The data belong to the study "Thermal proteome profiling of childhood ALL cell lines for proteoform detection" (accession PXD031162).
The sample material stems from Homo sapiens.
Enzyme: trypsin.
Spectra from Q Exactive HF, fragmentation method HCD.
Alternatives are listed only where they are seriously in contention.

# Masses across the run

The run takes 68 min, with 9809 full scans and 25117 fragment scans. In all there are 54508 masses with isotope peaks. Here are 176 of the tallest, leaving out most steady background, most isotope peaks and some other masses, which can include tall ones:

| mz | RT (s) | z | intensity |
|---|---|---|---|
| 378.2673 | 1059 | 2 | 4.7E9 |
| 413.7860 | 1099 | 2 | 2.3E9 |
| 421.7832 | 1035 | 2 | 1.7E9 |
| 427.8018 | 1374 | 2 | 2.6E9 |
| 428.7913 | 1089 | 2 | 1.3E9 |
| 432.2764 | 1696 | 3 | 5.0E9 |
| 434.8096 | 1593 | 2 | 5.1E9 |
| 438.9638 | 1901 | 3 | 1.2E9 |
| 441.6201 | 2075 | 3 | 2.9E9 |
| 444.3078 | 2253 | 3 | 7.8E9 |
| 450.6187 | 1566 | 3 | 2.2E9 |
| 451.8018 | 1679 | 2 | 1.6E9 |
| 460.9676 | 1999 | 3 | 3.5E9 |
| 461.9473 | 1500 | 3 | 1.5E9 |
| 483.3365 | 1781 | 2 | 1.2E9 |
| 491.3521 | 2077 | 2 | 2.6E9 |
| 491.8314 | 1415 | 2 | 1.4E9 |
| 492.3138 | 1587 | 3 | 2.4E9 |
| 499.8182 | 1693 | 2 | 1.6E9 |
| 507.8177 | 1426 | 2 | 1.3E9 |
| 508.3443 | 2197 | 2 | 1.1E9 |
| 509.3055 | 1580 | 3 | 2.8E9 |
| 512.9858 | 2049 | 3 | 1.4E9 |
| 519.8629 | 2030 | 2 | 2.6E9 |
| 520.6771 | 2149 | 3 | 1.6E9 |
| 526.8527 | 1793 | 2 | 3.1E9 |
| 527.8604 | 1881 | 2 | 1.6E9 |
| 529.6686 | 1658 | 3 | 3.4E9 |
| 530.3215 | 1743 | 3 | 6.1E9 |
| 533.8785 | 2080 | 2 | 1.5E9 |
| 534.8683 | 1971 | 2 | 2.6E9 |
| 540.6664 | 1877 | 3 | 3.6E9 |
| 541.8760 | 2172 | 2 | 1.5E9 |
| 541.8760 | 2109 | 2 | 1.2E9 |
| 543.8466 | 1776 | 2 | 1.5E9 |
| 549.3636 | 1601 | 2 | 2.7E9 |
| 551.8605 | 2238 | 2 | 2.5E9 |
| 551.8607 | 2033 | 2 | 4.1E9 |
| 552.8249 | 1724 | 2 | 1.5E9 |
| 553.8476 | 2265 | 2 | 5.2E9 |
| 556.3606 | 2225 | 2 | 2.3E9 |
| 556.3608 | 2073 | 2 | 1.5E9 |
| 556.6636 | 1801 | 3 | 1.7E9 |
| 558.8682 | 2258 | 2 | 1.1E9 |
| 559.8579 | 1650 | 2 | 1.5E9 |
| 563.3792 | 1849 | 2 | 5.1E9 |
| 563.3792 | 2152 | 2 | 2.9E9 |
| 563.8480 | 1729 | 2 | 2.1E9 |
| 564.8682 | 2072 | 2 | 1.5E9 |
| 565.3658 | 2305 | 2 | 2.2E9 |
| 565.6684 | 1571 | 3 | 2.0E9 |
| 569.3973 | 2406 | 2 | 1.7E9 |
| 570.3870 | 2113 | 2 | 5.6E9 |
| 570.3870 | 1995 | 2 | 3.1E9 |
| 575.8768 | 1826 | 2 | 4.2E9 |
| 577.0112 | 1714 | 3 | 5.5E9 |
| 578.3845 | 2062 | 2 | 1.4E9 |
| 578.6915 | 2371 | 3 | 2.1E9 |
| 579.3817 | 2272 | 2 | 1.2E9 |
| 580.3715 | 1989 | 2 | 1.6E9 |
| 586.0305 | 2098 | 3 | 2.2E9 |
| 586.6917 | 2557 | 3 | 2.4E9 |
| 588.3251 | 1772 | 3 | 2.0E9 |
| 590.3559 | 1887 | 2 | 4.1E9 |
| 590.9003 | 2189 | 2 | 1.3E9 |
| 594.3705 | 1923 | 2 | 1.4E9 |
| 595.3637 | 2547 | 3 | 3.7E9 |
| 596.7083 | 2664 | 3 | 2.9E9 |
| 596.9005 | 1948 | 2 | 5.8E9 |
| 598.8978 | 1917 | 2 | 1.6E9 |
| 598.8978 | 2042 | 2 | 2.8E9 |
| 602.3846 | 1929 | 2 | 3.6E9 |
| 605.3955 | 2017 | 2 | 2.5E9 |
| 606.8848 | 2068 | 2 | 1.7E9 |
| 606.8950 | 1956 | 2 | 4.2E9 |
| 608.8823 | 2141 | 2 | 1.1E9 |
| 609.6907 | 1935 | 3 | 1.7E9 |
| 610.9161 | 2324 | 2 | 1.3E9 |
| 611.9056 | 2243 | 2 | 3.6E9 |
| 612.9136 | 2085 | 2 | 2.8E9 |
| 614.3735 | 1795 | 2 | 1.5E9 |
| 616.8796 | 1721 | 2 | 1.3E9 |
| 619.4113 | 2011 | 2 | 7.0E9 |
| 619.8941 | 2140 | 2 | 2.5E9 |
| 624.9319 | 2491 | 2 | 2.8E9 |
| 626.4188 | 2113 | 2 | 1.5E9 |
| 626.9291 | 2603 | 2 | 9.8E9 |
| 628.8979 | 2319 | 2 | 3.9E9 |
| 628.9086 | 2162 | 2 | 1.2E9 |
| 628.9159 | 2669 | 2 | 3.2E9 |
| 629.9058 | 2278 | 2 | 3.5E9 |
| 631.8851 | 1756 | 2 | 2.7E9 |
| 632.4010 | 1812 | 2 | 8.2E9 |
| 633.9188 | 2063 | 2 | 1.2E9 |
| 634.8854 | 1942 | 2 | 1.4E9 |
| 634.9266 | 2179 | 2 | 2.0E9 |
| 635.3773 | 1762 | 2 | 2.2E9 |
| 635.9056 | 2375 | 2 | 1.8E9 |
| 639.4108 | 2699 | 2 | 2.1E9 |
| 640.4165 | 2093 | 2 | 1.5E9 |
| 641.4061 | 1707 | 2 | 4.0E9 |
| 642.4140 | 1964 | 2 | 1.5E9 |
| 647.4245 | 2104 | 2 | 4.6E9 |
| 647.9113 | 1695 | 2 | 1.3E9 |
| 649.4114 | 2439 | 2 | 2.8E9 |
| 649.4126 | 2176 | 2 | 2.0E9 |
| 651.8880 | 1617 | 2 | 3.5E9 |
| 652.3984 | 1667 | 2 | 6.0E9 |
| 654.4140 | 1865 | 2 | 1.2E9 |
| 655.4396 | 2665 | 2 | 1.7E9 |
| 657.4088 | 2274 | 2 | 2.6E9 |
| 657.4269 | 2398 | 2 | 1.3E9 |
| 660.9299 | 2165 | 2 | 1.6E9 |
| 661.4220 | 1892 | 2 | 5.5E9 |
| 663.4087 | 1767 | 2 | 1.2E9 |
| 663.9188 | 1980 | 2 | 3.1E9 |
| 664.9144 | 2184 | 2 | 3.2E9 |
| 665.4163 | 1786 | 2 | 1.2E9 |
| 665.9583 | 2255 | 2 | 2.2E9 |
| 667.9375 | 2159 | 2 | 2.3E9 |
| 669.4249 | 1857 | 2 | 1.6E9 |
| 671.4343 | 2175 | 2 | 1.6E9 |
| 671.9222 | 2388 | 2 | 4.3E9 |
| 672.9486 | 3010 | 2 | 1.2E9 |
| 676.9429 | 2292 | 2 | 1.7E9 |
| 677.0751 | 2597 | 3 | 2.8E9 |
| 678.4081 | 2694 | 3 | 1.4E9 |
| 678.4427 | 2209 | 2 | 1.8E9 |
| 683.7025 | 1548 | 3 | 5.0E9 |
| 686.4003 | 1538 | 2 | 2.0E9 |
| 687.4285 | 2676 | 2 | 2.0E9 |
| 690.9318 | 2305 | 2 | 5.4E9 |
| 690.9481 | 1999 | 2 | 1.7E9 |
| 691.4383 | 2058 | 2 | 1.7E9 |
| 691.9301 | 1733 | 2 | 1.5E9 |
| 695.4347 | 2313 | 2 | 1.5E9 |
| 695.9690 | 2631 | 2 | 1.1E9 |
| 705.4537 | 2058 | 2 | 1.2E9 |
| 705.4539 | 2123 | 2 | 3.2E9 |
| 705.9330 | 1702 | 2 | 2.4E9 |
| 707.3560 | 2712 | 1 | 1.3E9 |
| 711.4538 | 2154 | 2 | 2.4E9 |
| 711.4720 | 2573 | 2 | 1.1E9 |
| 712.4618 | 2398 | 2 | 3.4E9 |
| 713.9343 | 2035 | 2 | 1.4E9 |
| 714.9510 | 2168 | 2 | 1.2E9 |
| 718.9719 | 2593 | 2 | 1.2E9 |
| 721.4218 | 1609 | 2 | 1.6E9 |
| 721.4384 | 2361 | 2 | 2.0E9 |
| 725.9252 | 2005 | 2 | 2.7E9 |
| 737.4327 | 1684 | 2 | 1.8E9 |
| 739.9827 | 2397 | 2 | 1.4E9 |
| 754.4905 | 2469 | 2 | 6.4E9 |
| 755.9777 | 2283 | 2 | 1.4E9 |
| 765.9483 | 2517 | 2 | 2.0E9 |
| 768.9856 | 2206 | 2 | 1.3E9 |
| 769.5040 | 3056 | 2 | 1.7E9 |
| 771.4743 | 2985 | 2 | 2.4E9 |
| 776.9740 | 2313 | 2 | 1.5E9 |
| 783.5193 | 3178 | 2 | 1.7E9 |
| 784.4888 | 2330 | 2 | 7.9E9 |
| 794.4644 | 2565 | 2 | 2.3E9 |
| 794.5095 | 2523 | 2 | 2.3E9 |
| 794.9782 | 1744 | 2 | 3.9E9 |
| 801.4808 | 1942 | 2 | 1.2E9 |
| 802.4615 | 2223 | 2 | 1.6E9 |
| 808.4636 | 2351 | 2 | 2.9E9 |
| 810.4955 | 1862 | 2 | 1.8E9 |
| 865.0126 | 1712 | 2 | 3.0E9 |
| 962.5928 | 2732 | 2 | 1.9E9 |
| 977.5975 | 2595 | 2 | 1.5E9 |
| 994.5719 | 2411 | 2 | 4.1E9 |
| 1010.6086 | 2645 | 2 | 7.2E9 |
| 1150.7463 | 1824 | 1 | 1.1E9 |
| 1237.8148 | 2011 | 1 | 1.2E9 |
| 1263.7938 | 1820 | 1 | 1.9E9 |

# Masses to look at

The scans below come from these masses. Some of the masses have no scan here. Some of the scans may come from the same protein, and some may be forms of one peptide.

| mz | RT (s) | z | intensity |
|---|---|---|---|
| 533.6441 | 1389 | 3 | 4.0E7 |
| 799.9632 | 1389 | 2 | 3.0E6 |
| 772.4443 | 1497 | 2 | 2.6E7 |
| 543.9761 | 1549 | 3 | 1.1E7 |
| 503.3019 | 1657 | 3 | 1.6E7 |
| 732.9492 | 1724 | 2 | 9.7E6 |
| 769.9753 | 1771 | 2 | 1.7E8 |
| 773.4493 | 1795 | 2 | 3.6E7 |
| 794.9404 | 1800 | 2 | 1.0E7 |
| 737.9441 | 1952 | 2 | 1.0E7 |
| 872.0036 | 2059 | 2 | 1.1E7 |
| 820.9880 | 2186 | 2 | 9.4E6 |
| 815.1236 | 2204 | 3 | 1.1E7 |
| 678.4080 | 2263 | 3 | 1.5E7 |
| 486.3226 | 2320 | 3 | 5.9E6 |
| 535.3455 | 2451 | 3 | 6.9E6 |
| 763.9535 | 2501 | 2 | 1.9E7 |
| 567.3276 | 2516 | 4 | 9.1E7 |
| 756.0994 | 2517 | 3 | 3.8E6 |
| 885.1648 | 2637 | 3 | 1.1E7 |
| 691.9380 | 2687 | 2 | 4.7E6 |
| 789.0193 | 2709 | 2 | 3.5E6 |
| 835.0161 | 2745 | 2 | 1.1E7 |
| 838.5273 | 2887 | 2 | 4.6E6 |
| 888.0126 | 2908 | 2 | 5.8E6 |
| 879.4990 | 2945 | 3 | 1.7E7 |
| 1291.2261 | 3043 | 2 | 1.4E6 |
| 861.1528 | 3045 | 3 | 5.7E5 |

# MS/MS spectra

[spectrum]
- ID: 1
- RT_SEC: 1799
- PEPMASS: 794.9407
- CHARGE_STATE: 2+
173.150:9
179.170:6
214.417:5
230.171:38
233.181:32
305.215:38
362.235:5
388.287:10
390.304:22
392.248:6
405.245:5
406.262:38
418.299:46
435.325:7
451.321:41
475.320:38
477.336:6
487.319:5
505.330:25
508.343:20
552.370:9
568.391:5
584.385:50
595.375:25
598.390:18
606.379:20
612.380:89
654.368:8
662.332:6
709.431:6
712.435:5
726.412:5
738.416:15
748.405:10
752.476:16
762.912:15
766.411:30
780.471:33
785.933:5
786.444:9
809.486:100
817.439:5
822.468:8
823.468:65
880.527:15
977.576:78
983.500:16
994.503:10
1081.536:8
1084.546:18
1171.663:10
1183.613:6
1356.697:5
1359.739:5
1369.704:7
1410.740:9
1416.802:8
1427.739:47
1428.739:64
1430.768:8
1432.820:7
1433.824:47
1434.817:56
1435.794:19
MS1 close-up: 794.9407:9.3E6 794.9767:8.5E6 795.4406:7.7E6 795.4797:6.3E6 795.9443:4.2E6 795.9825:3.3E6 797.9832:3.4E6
Peptide: [+304.2071]-TVTC[+57.0215]PMSGK[+304.2071] [99%]
Protein: Nitric oxide synthase-interacting protein (NOSIP, Q9Y314)
Ions assigned: cleaved tag (305.22); b1 (406.26); y1 (451.32); a2 (477.34); b2-H2O (487.32); b2 (505.33); y2 (508.34); y3 (595.38); b3 (606.38); y4 (726.41); a4 (738.42); b4-H2O (748.41); b4 (766.41); prec-H2O^2 (785.93); y5 (823.47); y6 (983.50); b6 (994.50); b7 (1081.54); y7 (1084.55); y8 (1183.61)

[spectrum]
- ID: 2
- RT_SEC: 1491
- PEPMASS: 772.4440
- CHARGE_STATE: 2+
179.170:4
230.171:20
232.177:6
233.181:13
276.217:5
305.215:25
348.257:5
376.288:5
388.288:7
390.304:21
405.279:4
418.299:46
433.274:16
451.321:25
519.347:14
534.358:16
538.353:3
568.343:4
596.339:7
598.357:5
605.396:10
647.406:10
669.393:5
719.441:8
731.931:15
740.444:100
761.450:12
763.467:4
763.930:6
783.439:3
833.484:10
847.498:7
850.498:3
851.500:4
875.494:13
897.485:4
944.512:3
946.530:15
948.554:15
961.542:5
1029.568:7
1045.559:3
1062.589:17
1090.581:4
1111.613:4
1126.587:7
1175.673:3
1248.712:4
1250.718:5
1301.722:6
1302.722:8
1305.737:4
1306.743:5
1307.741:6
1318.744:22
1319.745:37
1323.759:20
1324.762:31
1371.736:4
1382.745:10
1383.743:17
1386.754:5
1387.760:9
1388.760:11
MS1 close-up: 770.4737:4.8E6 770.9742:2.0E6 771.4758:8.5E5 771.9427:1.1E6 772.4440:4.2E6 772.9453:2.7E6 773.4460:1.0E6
Peptide: [+304.2071]-ITQNNAM[+15.9949]K[+304.2071] [99%]
Protein: U1 small nuclear ribonucleoprotein A (SNRPA, P09012)
Ions assigned: cleaved tag (305.22); a1 (390.30); b1 (418.30); y1 (451.32); b2 (519.35); y2-CH4SO (534.36); y2 (598.36); y3-CH4SO (605.40); b3 (647.41); y3 (669.39); y4-CH4SO (719.44); prec-CH4SO^2 (740.44); b4 (761.45); prec-NH3^2 (763.93); y4 (783.44); y5-CH4SO (833.48); a5 (847.50); b5 (875.49); y5 (897.49); b6 (946.53); y6-CH4SO (961.54); b7-CH4SO (1029.57); y7-CH4SO (1062.59); y7 (1126.59)

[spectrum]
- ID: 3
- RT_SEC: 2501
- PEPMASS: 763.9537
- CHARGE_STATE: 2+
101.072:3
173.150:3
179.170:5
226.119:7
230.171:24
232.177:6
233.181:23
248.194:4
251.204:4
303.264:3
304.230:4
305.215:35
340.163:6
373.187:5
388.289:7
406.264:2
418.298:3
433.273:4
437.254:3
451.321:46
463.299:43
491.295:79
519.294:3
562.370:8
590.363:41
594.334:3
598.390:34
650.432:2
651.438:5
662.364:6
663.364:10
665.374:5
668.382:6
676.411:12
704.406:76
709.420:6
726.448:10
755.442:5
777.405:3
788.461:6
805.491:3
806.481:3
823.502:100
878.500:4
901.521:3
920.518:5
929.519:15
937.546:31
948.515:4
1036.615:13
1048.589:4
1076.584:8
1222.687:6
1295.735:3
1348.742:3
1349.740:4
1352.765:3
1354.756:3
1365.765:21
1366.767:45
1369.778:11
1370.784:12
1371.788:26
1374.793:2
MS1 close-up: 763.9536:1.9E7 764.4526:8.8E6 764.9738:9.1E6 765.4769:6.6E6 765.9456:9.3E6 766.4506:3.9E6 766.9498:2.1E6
Peptide: [+304.2071]-WVNPQFK[+304.2071] [99%]
Protein: Calpain-1 catalytic subunit (CAPN1, P07384)
Ions assigned: imm Q (101.07); int(PQ) (226.12); cleaved tag (305.22); int(NPQ) (340.16); int(PQF) (373.19); y1 (451.32); a1 (463.30); b1 (491.30); a2 (562.37); b2 (590.36); y2 (598.39); a3 (676.41); b3 (704.41); y3-NH3 (709.42); y3 (726.45); prec-NH3^2 (755.44); y4-H2O (805.49); y4-NH3 (806.48); y4 (823.50); a5 (901.52); y5-NH3 (920.52); b5 (929.52); y5 (937.55); y6 (1036.62); a6 (1048.59); b6 (1076.58)

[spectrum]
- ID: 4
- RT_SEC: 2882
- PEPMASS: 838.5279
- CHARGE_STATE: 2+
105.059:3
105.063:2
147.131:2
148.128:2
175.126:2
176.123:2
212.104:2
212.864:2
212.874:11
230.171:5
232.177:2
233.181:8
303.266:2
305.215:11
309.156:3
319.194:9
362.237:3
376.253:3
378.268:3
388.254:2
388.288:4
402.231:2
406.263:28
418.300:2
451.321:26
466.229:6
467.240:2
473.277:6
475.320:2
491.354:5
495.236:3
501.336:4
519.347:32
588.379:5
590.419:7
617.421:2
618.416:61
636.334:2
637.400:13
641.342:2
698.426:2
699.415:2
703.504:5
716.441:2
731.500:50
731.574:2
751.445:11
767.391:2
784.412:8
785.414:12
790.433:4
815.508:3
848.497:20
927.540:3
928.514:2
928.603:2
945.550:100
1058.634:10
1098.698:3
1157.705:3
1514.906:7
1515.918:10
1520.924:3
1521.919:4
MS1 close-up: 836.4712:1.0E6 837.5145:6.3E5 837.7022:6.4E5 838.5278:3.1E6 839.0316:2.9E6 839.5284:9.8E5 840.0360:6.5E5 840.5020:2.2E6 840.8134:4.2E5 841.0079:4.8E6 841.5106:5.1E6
Peptide: [+304.2071]-TIVLPPNWK[+304.2071] [99%]
Protein: Histone-lysine N-methyltransferase SETD2 (SETD2, Q9BYW2)
Ions assigned: int(PN) (212.10); cleaved tag (305.22); int(PPN) (309.16); a1 (378.27); b1 (406.26); y1 (451.32); y5^2 (473.28); a2 (491.35); int(PPNW) (495.24); b2-H2O (501.34); b2 (519.35); a3 (590.42); b3 (618.42); y2 (637.40); a4 (703.50); b4 (731.50); y3 (751.45); y4 (848.50); y5 (945.55); y6 (1058.63); y7 (1157.71)

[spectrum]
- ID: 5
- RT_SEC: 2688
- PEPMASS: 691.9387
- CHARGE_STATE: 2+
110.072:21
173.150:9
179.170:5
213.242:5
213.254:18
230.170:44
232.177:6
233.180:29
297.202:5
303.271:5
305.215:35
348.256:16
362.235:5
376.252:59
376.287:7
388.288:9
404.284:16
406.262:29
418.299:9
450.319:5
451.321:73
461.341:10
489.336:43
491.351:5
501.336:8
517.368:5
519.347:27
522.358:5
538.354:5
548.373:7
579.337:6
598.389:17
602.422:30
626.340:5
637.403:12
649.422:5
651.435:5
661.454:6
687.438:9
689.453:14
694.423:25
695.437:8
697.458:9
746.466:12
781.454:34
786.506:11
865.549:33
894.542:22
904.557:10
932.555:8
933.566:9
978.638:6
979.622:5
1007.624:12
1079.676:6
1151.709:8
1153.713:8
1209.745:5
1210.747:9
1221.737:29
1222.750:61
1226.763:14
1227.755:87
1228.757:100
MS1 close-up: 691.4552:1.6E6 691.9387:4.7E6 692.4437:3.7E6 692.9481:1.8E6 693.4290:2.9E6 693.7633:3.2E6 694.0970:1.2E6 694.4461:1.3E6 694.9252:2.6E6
Peptide: [+304.2071]-ALSLGWK[+304.2071] [35%] or [+304.2071]-ALLSGWK[+304.2071] [25%]
The order of two neighbouring residues is in doubt.
Protein: Electron transfer flavoprotein beta subunit lysine methyltransferase (ETFBKMT, Q8IXQ9), if the peptide is right
Ions assigned (best match): cleaved tag (305.22); a1 (348.26); b1 (376.25); y1 (451.32); a2 (461.34); b2 (489.34); a3 (548.37); y2 (637.40); a4 (661.45); b4 (689.45); y3 (694.42); y5 (894.54); a6 (904.56); b6 (932.56); b6 isotope (933.57); y6 (1007.62)

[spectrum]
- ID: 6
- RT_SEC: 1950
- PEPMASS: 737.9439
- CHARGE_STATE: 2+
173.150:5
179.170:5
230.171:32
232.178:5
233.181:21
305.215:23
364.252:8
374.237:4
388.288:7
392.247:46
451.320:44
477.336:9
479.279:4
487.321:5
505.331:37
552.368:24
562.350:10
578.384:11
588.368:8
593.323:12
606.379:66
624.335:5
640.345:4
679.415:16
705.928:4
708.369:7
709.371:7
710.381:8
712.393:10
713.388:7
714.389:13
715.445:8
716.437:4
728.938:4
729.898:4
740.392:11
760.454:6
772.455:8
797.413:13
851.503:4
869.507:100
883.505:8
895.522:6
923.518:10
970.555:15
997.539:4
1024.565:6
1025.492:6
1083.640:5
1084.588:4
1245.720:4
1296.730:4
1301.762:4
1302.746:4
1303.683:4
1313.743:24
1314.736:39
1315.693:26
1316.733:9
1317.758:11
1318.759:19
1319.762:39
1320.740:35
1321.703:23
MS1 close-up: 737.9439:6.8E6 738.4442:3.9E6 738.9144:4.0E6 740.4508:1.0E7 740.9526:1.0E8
Peptide: [+304.2071]-SLTPGYTK[+304.2071] [99%]
Protein: Elongator complex protein 4 (ELP4, Q96EB1)
Ions assigned: cleaved tag (305.22); a1 (364.25); b1 (392.25); y1 (451.32); a2 (477.34); b2-H2O (487.32); b2 (505.33); y2 (552.37); a3 (578.38); b3-H2O (588.37); b3 (606.38); prec-H2O^2 (728.94); b5 (760.45); y4 (772.46); y5-H2O (851.50); y5 (869.51); a6 (895.52); b6 (923.52); y6 (970.56); b7 (1024.57); y7 (1083.64)

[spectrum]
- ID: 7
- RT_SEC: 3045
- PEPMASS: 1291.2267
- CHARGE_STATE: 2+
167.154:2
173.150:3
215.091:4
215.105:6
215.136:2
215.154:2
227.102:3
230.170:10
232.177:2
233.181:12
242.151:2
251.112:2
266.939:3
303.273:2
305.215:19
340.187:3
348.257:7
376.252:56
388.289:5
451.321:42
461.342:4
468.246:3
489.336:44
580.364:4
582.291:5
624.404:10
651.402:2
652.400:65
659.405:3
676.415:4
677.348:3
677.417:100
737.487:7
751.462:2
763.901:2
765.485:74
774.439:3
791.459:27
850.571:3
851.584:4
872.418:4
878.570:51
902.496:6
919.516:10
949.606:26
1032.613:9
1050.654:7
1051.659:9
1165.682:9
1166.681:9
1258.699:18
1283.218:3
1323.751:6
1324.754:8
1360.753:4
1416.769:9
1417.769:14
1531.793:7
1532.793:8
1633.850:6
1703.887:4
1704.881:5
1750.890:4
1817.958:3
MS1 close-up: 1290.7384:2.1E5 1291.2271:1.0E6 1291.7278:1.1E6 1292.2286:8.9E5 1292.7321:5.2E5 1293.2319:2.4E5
Peptide: [+304.2071]-ALYLIATN[+0.9840]GTPELQNPEK[+304.2071] [99%]
Protein: Serine/threonine-protein kinase PAK 2 (PAK2, Q13177) (or a close relative)
Ions assigned: int(PE) (227.10); int(LQ) (242.15); cleaved tag (305.22); int(PEL) (340.19); a1 (348.26); b1 (376.25); y1 (451.32); a2 (461.34); int(PELQ) (468.25); b2 (489.34); y2 (580.36); int(PELQN) (582.29); a3 (624.40); b3 (652.40); y3-H2O (659.41); y3 (677.42); a4 (737.49); b4 (765.49); y4-NH3 (774.44); y4 (791.46); a5 (850.57); b5 (878.57); y5-NH3 (902.50); y5 (919.52); b6 (949.61); b7 (1050.65); b7 isotope (1051.66); b8 (1165.68); b8 isotope (1166.68); y8 (1258.70); b10 (1323.75); b10 isotope (1324.75); y10 (1416.77); y10 isotope (1417.77); y11 (1531.79); y11 isotope (1532.79); y13 (1703.89); y13 isotope (1704.88)

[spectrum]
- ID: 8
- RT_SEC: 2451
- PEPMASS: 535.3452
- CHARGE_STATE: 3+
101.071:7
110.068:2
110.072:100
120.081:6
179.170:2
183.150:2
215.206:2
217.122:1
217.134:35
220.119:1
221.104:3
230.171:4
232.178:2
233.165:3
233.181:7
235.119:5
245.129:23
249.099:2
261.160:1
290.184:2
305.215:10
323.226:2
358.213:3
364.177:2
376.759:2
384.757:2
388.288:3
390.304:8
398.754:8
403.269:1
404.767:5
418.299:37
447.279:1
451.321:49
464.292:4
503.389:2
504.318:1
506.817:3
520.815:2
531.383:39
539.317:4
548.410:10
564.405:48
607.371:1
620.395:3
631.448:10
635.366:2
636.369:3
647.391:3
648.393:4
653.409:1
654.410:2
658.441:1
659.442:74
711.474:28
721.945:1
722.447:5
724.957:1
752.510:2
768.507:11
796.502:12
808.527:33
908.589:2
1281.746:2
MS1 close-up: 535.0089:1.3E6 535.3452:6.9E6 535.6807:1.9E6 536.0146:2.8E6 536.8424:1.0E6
Peptide: [+304.2071]-LLQHPFLK[+304.2071] [98%]
Protein: Serine/threonine-protein kinase PAK 2 (PAK2, Q13177) (or a close relative)
Ions assigned: imm Q (101.07); imm H (110.07); imm F (120.08); int(PF-CO) (217.13); int(FL-CO) (233.17); int(HP) (235.12); int(PF) (245.13); int(FL) (261.16); cleaved tag (305.22); int(PFL) (358.21); a1 (390.30); b4^2 (398.75); y4^2 (404.77); b1 (418.30); b5^2 (447.28); y1 (451.32); a2 (503.39); b6^2 (520.82); b2 (531.38); y2 (564.41); a3 (631.45); b3 (659.44); y3 (711.47); a4 (768.51); b4 (796.50); y4 (808.53)

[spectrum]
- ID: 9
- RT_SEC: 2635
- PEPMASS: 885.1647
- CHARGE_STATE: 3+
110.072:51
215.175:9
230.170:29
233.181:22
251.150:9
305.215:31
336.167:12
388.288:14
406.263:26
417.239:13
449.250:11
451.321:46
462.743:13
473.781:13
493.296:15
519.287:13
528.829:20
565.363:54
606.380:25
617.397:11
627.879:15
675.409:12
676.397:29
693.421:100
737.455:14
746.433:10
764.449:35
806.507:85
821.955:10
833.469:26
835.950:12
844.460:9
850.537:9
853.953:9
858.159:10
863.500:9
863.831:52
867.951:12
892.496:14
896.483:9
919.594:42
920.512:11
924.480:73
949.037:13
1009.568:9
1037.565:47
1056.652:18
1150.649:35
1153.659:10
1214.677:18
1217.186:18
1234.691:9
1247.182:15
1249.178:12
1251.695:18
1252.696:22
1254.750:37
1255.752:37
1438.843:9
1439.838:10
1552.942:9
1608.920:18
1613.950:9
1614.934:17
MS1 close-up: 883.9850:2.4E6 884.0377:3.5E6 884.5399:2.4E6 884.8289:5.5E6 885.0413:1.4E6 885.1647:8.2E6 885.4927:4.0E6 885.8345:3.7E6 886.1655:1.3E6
Peptide: [+304.2071]-TSLSAC[+57.0215]IITM[+15.9949]PTHLIQNK[+304.2071] picked at isotope +1 [99%]
Protein: Elongator complex protein 4 (ELP4, Q96EB1)
Ions assigned: imm H (110.07); int(HL) (251.15); cleaved tag (305.22); int(PTH) (336.17); b1 (406.26); int(PTHL) (449.25); y1 (451.32); b2 (493.30); y6^2 (528.83); y2 (565.36); b3 (606.38); y8^2 (627.88); y3-H2O (675.41); y3-NH3 (676.40); b5-H2O (746.43); b5 (764.45); y4 (806.51); prec-CH4SO^3 (863.50); prec-CH4SO^3 isotope (863.83); a6 (896.48); y5 (919.59); b6 (924.48); a7 (1009.57); b7 (1037.57); y6 (1056.65); b8 (1150.65); b9 (1251.70); b9 isotope (1252.70); y8 (1254.75); y8 isotope (1255.75); y10-CH4SO (1438.84); y10-CH4SO isotope (1439.84)

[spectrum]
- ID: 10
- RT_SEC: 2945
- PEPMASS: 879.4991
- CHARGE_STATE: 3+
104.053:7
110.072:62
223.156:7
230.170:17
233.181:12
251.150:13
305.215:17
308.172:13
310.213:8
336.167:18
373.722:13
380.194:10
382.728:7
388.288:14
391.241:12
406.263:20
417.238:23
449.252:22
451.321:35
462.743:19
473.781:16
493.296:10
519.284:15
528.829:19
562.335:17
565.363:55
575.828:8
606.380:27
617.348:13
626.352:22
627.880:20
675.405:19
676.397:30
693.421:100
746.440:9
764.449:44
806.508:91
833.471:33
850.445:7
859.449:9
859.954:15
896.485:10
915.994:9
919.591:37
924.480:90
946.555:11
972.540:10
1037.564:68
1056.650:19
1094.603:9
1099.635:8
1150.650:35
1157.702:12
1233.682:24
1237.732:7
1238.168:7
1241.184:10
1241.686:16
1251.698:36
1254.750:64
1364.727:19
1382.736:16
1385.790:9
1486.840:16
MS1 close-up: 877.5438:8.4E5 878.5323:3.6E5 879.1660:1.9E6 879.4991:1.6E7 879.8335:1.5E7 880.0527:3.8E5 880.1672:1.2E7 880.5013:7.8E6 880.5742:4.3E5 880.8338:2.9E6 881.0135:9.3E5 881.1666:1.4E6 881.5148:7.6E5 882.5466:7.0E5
Peptide: [+304.2071]-TSLSAC[+57.0215]IITMPTHLIQNK[+304.2071] [99%]
Protein: Elongator complex protein 4 (ELP4, Q96EB1)
Ions assigned: imm M (104.05); imm H (110.07); int(HL-CO) (223.16); int(HL) (251.15); cleaved tag (305.22); int(PTH) (336.17); b1 (406.26); int(PTHL) (449.25); y1 (451.32); b2 (493.30); y6^2 (528.83); int(PTHLI) (562.34); y2 (565.36); b3 (606.38); y8^2 (627.88); b4-H2O (675.41); y3-NH3 (676.40); b5-H2O (746.44); b5 (764.45); y4 (806.51); b13-H2O^2 (850.45); b13^2 (859.45); b13^2 isotope (859.95); a6 (896.49); b14^2 (915.99); y5 (919.59); b6 (924.48); b15^2 (972.54); b7 (1037.56); y6 (1056.65); b8 (1150.65); y7 (1157.70); b9-H2O (1233.68); y8-NH3 (1237.73); b9 (1251.70); y8 (1254.75); b10-H2O (1364.73); b10 (1382.74); y9 (1385.79); y10 (1486.84)

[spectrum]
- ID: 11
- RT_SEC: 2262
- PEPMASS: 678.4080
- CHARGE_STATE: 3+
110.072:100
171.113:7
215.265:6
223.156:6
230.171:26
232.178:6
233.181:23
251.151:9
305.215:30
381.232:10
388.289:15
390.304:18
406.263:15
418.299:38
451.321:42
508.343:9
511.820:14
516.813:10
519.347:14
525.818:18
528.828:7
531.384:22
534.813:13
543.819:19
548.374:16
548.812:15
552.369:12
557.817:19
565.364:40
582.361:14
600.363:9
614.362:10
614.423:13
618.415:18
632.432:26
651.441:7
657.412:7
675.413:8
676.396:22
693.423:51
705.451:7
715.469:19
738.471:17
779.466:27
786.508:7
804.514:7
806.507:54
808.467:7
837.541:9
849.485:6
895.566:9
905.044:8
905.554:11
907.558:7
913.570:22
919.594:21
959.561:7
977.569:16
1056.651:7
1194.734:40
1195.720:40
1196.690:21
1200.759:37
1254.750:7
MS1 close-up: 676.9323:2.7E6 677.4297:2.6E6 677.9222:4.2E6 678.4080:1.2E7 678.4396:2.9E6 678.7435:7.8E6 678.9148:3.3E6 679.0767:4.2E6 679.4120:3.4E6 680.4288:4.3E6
Relative to scan 10, the neutral mass is about 603.27 Da lighter. Recurring here: that scan's y1, y2, y4, y5, y6, y6^2 and y8. Shifted by that mass, divided by the ion's charge: scan 10's b10 to 779.47 (b4 here), b13^2 to 557.82 (b7^2 here), b14^2 to 614.36 (b8^2 here).
Peptide: [+304.2071]-IITM[+15.9949]PTHLIQNK[+304.2071] [99%]
Protein: Elongator complex protein 4 (ELP4, Q96EB1)
Ions assigned: imm H (110.07); int(HL-CO) (223.16); int(HL) (251.15); cleaved tag (305.22); a1 (390.30); b1 (418.30); y1 (451.32); y6^2 (528.83); b2 (531.38); b7-H2O^2 (548.81); b7^2 (557.82); y2 (565.36); b8^2 (614.36); b3-H2O (614.42); b3 (632.43); y3-H2O (675.41); y3-NH3 (676.40); y3 (693.42); b4-CH4SO (715.47); b4 (779.47); y4 (806.51); y11^2 (808.47); b6-CH4SO (913.57); y5 (919.59); b6-H2O (959.56); b6 (977.57); y6 (1056.65); y8 (1254.75)

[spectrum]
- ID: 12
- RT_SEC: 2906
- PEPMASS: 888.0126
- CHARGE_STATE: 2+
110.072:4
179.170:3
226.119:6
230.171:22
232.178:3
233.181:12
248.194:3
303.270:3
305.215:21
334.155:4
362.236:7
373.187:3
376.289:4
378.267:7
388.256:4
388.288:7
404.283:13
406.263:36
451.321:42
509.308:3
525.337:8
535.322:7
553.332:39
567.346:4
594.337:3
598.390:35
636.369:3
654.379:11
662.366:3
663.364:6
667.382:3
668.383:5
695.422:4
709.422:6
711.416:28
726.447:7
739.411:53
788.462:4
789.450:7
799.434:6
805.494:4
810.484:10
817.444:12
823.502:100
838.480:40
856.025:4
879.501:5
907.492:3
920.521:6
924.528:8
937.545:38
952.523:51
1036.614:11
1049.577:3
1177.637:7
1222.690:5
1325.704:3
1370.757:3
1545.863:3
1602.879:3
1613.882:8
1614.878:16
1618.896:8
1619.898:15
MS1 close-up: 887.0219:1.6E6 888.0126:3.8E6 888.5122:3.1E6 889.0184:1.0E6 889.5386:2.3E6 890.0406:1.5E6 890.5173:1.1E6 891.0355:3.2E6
Relative to scan 3, the neutral mass is about 248.12 Da heavier. Recurring here: scan 3's y1, y2, y3, y4, y5 and y6. Shifted by that mass: that scan's b1 to 739.41 (b3 here), b2 to 838.48 (b4 here), b3 to 952.52 (b5 here), b5 to 1177.64 (b7 here).
Peptide: [+304.2071]-TFWVNPQFK[+304.2071] [99%]
Protein: Calpain-1 catalytic subunit (CAPN1, P07384)
Ions assigned: int(PQ) (226.12); cleaved tag (305.22); int(FW) (334.16); int(PQF) (373.19); a1 (378.27); b1 (406.26); y1 (451.32); a2 (525.34); b2-H2O (535.32); b2 (553.33); y2 (598.39); y3-NH3 (709.42); a3 (711.42); y3 (726.45); b3 (739.41); y4-H2O (805.49); a4 (810.48); y4 (823.50); b4 (838.48); prec-NH3^2 (879.50); y5-NH3 (920.52); a5 (924.53); y5 (937.55); b5 (952.52); y6 (1036.61); b6 (1049.58); b7 (1177.64); y7 (1222.69)

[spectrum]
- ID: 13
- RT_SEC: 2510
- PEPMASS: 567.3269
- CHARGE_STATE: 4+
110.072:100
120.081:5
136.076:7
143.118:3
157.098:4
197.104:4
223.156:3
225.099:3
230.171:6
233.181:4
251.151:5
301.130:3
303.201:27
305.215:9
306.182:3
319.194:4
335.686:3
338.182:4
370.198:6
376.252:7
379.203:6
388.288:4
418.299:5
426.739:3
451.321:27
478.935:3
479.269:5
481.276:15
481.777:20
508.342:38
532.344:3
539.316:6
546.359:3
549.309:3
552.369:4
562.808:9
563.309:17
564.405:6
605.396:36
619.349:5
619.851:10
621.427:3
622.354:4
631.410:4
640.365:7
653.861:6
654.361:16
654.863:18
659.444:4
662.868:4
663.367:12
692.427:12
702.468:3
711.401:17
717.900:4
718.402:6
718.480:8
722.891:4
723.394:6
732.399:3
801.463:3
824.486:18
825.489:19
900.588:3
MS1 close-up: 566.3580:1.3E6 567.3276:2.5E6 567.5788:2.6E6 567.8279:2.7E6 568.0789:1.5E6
Peptide: [+304.2071]-AYTALHYLSHLSPGK[+304.2071] [99%]
Protein: Quinone oxidoreductase-like protein 1 (CRYZL1, O95825)
Ions assigned: imm H (110.07); imm Y (136.08); int(SH-CO) (197.10); int(LH-CO) (223.16); int(SH) (225.10); int(LH) (251.15); int(HY) (301.13); y3^2 (303.20); cleaved tag (305.22); int(LSH) (338.18); b1 (376.25); y1 (451.32); b6^2 (481.28); y2 (508.34); b2 (539.32); b7^2 (562.81); y3 (605.40); b8^2 (619.35); b3-H2O (622.35); b3 (640.37); b9-H2O^2 (653.86); b9^2 (662.87); y4 (692.43); b4 (711.40); b5 (824.49); b5 isotope (825.49)

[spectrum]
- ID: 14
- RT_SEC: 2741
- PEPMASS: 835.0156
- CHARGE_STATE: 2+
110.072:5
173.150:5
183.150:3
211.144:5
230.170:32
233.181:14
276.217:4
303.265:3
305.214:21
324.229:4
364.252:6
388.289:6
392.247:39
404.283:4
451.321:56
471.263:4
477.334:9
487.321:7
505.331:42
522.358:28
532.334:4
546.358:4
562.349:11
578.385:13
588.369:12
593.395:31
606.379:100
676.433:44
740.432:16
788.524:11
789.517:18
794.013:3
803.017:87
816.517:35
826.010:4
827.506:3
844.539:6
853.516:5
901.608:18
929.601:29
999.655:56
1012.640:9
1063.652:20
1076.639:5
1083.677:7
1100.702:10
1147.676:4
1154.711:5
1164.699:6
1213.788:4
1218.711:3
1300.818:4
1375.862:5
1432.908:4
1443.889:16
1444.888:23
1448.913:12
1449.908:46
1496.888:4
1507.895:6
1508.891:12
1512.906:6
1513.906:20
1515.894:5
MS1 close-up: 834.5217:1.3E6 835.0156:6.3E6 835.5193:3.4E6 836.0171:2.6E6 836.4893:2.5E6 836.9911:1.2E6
Peptide: [+304.2071]-SLTPLIM[+15.9949]AAK[+304.2071] [99%]
Protein: Serine/threonine-protein kinase PAK 2 (PAK2, Q13177)
Ions assigned: int(PL-CO) (183.15); int(PL) (211.14); cleaved tag (305.21); int(PLI) (324.23); a1 (364.25); b1 (392.25); y1 (451.32); int(PLIM[+15.9949]) (471.26); a2 (477.33); b2-H2O (487.32); b2 (505.33); y2 (522.36); y7^2 (532.33); a3 (578.39); b3-H2O (588.37); y3 (593.40); b3 (606.38); y4-CH4SO (676.43); y4 (740.43); a5 (788.52); y5-CH4SO (789.52); prec-CH4SO^2 (803.02); b5 (816.52); prec-H2O^2 (826.01); y5 (853.52); a6 (901.61); b6 (929.60); y7-CH4SO (999.66); b7-CH4SO (1012.64); y7 (1063.65); b7 (1076.64); b8-CH4SO (1083.68); y8-CH4SO (1100.70); b8 (1147.68); b9-CH4SO (1154.71); y8 (1164.70); y9-CH4SO (1213.79); b9 (1218.71)

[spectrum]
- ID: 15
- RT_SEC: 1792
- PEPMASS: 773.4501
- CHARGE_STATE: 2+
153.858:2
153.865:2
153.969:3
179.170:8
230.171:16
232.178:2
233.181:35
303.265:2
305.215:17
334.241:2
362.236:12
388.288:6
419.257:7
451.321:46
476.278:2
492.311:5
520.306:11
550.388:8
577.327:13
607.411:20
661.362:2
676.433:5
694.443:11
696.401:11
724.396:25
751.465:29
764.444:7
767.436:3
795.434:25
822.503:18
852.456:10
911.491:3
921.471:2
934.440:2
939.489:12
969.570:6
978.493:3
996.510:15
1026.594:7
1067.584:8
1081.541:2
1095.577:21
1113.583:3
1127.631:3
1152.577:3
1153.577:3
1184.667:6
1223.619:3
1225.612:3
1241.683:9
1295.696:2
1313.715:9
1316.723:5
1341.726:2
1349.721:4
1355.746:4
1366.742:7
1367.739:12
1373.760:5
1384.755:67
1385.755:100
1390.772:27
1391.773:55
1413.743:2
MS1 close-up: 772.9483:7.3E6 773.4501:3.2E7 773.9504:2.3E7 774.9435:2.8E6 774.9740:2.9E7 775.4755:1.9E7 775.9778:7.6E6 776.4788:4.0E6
Peptide: [+304.2071]-GGTGFAGSGVK[+304.2071] [99%]
Protein: Nitric oxide synthase-interacting protein (NOSIP, Q9Y314)
Ions assigned: cleaved tag (305.22); a1 (334.24); b1 (362.24); b2 (419.26); y1 (451.32); a3 (492.31); b3 (520.31); y2 (550.39); b4 (577.33); y3 (607.41); y4-H2O (676.43); y4 (694.44); a5 (696.40); b5 (724.40); y5 (751.47); prec-H2O^2 (764.44); a6 (767.44); b6 (795.43); y6 (822.50); b7 (852.46); a8 (911.49); b8-H2O (921.47); b8 (939.49); y7 (969.57); b9-H2O (978.49); b9 (996.51); y8 (1026.59); a10 (1067.58); b10 (1095.58); y9 (1127.63); y10 (1184.67)

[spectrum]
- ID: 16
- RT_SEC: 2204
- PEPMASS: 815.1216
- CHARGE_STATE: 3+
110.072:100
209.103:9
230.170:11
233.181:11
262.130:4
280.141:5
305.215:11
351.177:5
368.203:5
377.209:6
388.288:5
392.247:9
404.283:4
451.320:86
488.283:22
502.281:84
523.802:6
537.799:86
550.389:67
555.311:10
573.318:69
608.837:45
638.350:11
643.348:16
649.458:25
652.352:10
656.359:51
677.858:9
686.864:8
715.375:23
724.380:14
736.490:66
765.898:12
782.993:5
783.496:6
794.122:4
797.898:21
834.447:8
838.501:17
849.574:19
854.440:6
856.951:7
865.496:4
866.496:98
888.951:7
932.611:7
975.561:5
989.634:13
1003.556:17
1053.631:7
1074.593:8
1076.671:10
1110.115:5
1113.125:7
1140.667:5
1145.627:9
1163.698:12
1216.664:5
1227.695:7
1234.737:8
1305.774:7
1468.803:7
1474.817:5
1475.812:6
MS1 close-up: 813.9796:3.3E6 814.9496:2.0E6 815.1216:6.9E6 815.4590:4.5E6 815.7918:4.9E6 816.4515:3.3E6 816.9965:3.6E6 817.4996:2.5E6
Peptide: [+304.2071]-SYTPLHAAASSGM[+15.9949]ISVVK[+304.2071] [99%]
Protein: Serine/threonine-protein phosphatase 6 regulatory ankyrin repeat subunit A (ANKRD28, O15084)
Ions assigned: imm H (110.07); int(HA) (209.10); int(HAA) (280.14); cleaved tag (305.22); int(HAAA) (351.18); b1 (392.25); y1 (451.32); b6^2 (502.28); b7^2 (537.80); y2 (550.39); b2 (555.31); b8^2 (573.32); b9^2 (608.84); b3-H2O (638.35); b10-H2O^2 (643.35); y3 (649.46); b10^2 (652.35); b3 (656.36); b11-H2O^2 (686.86); b12-H2O^2 (715.38); b12^2 (724.38); y4 (736.49); b13^2 (797.90); a5 (838.50); y5 (849.57); b14^2 (854.44); b5 (866.50); b15-H2O^2 (888.95); y6-CH4SO (932.61); a6 (975.56); y7-CH4SO (989.63); b6 (1003.56); y7 (1053.63); b7 (1074.59); y8-CH4SO (1076.67); y8 (1140.67); b8 (1145.63); y9-CH4SO (1163.70); b9 (1216.66); y9 (1227.70); y10-CH4SO (1234.74); y11-CH4SO (1305.77)

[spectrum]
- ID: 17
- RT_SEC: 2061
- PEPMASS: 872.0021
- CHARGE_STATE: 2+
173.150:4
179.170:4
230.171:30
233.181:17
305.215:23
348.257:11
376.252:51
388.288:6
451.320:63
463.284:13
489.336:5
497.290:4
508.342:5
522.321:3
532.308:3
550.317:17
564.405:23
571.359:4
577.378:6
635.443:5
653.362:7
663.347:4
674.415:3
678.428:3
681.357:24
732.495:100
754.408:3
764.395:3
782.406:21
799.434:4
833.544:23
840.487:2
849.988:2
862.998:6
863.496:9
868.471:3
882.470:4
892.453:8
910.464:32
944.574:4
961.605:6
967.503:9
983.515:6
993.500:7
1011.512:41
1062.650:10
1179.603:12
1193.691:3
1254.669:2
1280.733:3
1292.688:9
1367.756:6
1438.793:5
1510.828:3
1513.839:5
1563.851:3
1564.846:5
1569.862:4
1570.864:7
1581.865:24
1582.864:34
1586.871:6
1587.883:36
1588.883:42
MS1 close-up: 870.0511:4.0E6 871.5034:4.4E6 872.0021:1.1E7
Peptide: [+304.2071]-ASSMTQTPALK[+304.2071] [99%]
Protein: Phospholipase DDHD1 (DDHD1, Q8NEL9)
Ions assigned: cleaved tag (305.22); a1 (348.26); b1 (376.25); y1 (451.32); b2 (463.28); a3 (522.32); b3-H2O (532.31); b3 (550.32); y2 (564.41); y3 (635.44); a4 (653.36); b4-H2O (663.35); b4 (681.36); y4 (732.50); a5 (754.41); b5-H2O (764.40); b5 (782.41); y5 (833.54); prec-H2O^2 (863.00); prec-NH3^2 (863.50); a6 (882.47); b6-H2O (892.45); b6 (910.46); y6-NH3 (944.57); y6 (961.61); a7 (983.52); b7-H2O (993.50); b7 (1011.51); y7 (1062.65); b9 (1179.60); y8 (1193.69); y9 (1280.73); b10 (1292.69); y10 (1367.76)

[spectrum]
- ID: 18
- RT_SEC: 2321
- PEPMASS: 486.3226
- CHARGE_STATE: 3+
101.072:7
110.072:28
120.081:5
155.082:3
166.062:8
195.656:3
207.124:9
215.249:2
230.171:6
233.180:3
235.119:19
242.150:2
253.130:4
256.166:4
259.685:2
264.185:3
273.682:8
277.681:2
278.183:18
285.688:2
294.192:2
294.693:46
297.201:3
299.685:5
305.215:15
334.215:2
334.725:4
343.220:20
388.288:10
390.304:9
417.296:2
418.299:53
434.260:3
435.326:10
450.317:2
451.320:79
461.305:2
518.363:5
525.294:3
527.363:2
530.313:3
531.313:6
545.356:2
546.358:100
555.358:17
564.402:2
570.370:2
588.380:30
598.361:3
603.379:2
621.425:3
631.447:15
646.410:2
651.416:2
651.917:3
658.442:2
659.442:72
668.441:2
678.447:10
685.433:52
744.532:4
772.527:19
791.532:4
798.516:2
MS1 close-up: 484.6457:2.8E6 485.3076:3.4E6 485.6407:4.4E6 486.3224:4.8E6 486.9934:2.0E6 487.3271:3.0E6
Peptide: [+304.2071]-LQLLPHK[+304.2071] [99%]
Protein: Quinone oxidoreductase-like protein 1 (CRYZL1, O95825)
Ions assigned: imm Q (101.07); imm H (110.07); int(PH-CO) (207.12); int(PH) (235.12); int(QL) (242.15); y2^2 (294.69); cleaved tag (305.22); y3^2 (343.22); a1 (390.30); b1 (418.30); y1 (451.32); a2 (518.36); b2 (546.36); y2-H2O (570.37); y2 (588.38); a3 (631.45); b3 (659.44); y3 (685.43); a4 (744.53); b4 (772.53); y4 (798.52)

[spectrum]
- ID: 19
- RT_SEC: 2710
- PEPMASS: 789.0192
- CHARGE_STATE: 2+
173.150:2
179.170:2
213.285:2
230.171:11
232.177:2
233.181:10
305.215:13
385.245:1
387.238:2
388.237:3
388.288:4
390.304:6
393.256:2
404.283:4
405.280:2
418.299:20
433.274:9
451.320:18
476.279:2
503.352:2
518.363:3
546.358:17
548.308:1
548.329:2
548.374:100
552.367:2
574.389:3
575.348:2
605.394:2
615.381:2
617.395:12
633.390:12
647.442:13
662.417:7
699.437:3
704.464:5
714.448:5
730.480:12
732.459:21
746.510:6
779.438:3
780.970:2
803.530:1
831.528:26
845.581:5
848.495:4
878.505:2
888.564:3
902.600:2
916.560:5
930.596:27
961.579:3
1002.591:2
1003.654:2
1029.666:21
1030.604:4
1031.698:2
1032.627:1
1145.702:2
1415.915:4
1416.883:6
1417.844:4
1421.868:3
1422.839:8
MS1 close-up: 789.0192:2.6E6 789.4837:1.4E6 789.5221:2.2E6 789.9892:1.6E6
Peptide: [+304.2071]-LQSVVVVPK[+304.2071] [99%]
Protein: Histone-lysine N-methyltransferase SETD2 (SETD2, Q9BYW2)
Ions assigned: cleaved tag (305.22); int(SVVV) (385.25); a1 (390.30); b1 (418.30); y1 (451.32); a2 (518.36); b2 (546.36); y2 (548.37); a3 (605.39); b3-H2O (615.38); b3 (633.39); y3 (647.44); a4 (704.46); b4-H2O (714.45); b4 (732.46); y4 (746.51); a5 (803.53); b5 (831.53); y5 (845.58); a6 (902.60); b6 (930.60); b7 (1029.67)
Looks chimeric with: [+304.2071]-QLALWNPK[+304.2071], 2+, precursor 789.49. Ions: b3 (617.40); y3 (662.42); b4 (730.48); y4 (848.50); b5 (916.56); y5 (961.58); b6 (1030.60); y7 (1145.70)

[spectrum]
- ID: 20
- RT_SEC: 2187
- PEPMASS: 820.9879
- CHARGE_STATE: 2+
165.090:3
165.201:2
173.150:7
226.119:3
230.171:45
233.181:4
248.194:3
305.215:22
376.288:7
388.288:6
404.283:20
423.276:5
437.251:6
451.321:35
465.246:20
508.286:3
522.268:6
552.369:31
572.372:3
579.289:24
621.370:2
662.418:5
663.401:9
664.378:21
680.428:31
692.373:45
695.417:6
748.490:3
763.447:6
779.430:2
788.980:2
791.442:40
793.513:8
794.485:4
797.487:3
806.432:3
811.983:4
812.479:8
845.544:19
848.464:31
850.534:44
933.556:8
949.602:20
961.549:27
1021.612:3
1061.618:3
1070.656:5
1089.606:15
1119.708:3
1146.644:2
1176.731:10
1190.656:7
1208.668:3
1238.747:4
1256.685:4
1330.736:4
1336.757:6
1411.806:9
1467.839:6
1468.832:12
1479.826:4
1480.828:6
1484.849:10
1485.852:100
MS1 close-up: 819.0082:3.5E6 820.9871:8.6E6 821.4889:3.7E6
Peptide: [+304.2071]-C[+57.0215]GGIVGIQTK[+304.2071] [99%]
Protein: Gasdermin-E (GSDME, O60443)
Ions assigned: cleaved tag (305.22); a1 (437.25); y1 (451.32); b1 (465.25); b2 (522.27); y2 (552.37); b3 (579.29); y3-H2O (662.42); y3-NH3 (663.40); a4 (664.38); y3 (680.43); b4 (692.37); a5 (763.45); b5 (791.44); y4 (793.51); prec-H2O^2 (811.98); prec-NH3^2 (812.48); b6 (848.46); y5 (850.53); a7 (933.56); y6 (949.60); b7 (961.55); a8 (1061.62); b8 (1089.61); y8 (1119.71); y9 (1176.73); b9 (1190.66)

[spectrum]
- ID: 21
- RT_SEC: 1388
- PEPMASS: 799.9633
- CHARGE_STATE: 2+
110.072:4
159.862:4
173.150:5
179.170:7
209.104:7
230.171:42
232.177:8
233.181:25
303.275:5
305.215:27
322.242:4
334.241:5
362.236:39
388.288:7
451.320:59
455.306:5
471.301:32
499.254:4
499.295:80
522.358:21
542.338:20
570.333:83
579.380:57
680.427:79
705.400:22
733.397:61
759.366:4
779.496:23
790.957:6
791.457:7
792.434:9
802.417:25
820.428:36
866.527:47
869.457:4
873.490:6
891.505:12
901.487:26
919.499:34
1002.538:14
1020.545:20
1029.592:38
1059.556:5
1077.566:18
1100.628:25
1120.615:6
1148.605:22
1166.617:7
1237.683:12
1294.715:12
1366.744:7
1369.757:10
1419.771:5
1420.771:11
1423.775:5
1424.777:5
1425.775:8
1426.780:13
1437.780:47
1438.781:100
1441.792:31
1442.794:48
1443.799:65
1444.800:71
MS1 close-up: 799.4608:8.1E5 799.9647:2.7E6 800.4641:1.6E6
Peptide: [+304.2071]-GHAYSVTGAK[+304.2071] [99%]
Protein: Calpain-1 catalytic subunit (CAPN1, P07384)
Ions assigned: imm H (110.07); int(HA) (209.10); cleaved tag (305.22); a1 (334.24); b1 (362.24); y1 (451.32); a2 (471.30); b2 (499.30); y2 (522.36); a3 (542.34); b3 (570.33); y3 (579.38); y4 (680.43); a4 (705.40); b4 (733.40); y5 (779.50); prec-H2O^2 (790.96); prec-NH3^2 (791.46); a5 (792.43); b5-H2O (802.42); b5 (820.43); y6 (866.53); a6 (891.51); b6-H2O (901.49); b6 (919.50); b7-H2O (1002.54); b7 (1020.55); y7 (1029.59); b8-H2O (1059.56); b8 (1077.57); y8 (1100.63); a9 (1120.62); b9 (1148.61); y9 (1237.68)

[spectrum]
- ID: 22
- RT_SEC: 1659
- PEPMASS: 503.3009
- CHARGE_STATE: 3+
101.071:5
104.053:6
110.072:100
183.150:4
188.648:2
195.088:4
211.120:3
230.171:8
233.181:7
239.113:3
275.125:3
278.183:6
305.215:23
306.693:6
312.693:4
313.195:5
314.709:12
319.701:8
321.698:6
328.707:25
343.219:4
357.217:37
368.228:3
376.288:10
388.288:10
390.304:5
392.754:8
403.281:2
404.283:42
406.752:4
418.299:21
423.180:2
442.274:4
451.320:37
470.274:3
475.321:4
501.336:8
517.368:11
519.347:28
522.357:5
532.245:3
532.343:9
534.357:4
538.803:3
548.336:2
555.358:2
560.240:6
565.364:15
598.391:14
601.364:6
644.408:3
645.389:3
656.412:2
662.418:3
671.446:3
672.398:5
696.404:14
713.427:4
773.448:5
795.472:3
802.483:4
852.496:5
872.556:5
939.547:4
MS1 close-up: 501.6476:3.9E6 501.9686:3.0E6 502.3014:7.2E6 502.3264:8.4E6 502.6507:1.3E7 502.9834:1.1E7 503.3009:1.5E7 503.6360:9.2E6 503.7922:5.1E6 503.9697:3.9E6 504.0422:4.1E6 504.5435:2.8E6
Peptide: [+304.2071]-LTHGVMNK[+304.2071] [99%]
Protein: Histone-lysine N-methyltransferase SETD2 (SETD2, Q9BYW2)
Ions assigned: imm M (104.05); imm H (110.07); int(HG) (195.09); int(TH-CO) (211.12); int(TH) (239.11); cleaved tag (305.22); b3-H2O^2 (319.70); b3^2 (328.71); b4^2 (357.22); a1 (390.30); b5^2 (406.75); b1 (418.30); y1 (451.32); b2-H2O (501.34); b2 (519.35); y2-NH3 (548.34); y2 (565.36); b3 (656.41); y3 (696.40); b4 (713.43); y4 (795.47); y5 (852.50)

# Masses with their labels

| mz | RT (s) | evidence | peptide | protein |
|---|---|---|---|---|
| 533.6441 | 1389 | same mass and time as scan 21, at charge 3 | [+304.2071]-GHAYSVTGAK[+304.2071] | CAPN1 |
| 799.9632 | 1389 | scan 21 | [+304.2071]-GHAYSVTGAK[+304.2071] | CAPN1 |
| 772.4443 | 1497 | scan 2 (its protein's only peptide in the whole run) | [+304.2071]-ITQNNAM[+15.9949]K[+304.2071] | SNRPA (rests on one peptide) |
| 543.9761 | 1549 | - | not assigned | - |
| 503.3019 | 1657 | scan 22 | [+304.2071]-LTHGVMNK[+304.2071] | SETD2 |
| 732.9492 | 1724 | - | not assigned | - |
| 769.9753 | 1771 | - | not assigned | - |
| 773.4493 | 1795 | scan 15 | [+304.2071]-GGTGFAGSGVK[+304.2071] | NOSIP |
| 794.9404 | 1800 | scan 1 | [+304.2071]-TVTC[+57.0215]PMSGK[+304.2071] | NOSIP |
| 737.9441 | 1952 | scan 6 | [+304.2071]-SLTPGYTK[+304.2071] | ELP4 |
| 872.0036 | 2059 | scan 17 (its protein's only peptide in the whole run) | [+304.2071]-ASSMTQTPALK[+304.2071] | DDHD1 (rests on one peptide) |
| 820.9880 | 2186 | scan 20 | [+304.2071]-C[+57.0215]GGIVGIQTK[+304.2071] | GSDME |
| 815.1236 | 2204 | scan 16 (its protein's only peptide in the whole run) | [+304.2071]-SYTPLHAAASSGM[+15.9949]ISVVK[+304.2071] | ANKRD28 (rests on one peptide) |
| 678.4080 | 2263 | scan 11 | [+304.2071]-IITM[+15.9949]PTHLIQNK[+304.2071] | ELP4 |
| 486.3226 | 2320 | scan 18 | [+304.2071]-LQLLPHK[+304.2071] | CRYZL1 |
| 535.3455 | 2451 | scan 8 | [+304.2071]-LLQHPFLK[+304.2071] | PAK2 (or a close relative) |
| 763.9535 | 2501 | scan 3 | [+304.2071]-WVNPQFK[+304.2071] | CAPN1 |
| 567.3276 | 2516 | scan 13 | [+304.2071]-AYTALHYLSHLSPGK[+304.2071] | CRYZL1 |
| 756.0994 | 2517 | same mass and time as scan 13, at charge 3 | [+304.2071]-AYTALHYLSHLSPGK[+304.2071] | CRYZL1 |
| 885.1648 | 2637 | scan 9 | [+304.2071]-TSLSAC[+57.0215]IITM[+15.9949]PTHLIQNK[+304.2071] picked at isotope +1 | ELP4 |
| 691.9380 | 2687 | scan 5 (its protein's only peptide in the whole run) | [+304.2071]-ALSLGWK[+304.2071] (only a guess) | ETFBKMT, if the peptide is right (rests on one peptide) |
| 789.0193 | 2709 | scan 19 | [+304.2071]-LQSVVVVPK[+304.2071] | SETD2 |
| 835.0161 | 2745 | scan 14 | [+304.2071]-SLTPLIM[+15.9949]AAK[+304.2071] | PAK2 |
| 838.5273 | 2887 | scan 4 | [+304.2071]-TIVLPPNWK[+304.2071] | SETD2 |
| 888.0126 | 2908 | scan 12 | [+304.2071]-TFWVNPQFK[+304.2071] | CAPN1 |
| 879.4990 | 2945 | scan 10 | [+304.2071]-TSLSAC[+57.0215]IITMPTHLIQNK[+304.2071] | ELP4 |
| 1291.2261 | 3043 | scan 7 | [+304.2071]-ALYLIATN[+0.9840]GTPELQNPEK[+304.2071] | PAK2 (or a close relative) |
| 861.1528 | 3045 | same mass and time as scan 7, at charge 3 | [+304.2071]-ALYLIATN[+0.9840]GTPELQNPEK[+304.2071] | PAK2 (or a close relative) |

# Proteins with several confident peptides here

- Scans 1 and 15: 2 peptides of Nitric oxide synthase-interacting protein (NOSIP, Q9Y314). These scans cover residues 182-190 and 279-289 of its 301 residues.
- Scans 3, 12 and 21: 3 peptides of Calpain-1 catalytic subunit (CAPN1, P07384). These scans cover residues 271-280 and 390-398 of its 714 residues.
- Scans 4, 19 and 22: 3 peptides of Histone-lysine N-methyltransferase SETD2 (SETD2, Q9BYW2). These scans cover residues 1066-1074, 2388-2396 and 2512-2519 of its 2564 residues.
- Scans 6, 9, 10 and 11: 3 peptides of Elongator complex protein 4 (ELP4, Q96EB1). These scans cover residues 219-226 and 294-311 of its 424 residues.
- Scans 7, 8 and 14: 3 peptides of Serine/threonine-protein kinase PAK 2 (PAK2, Q13177). These scans cover residues 451-468, 494-501 and 508-517 of its 524 residues. 2 of the peptides could also come from a close relative.
- Scans 13 and 18: 2 peptides of Quinone oxidoreductase-like protein 1 (CRYZL1, O95825). These scans cover residues 132-146 and 239-245 of its 349 residues.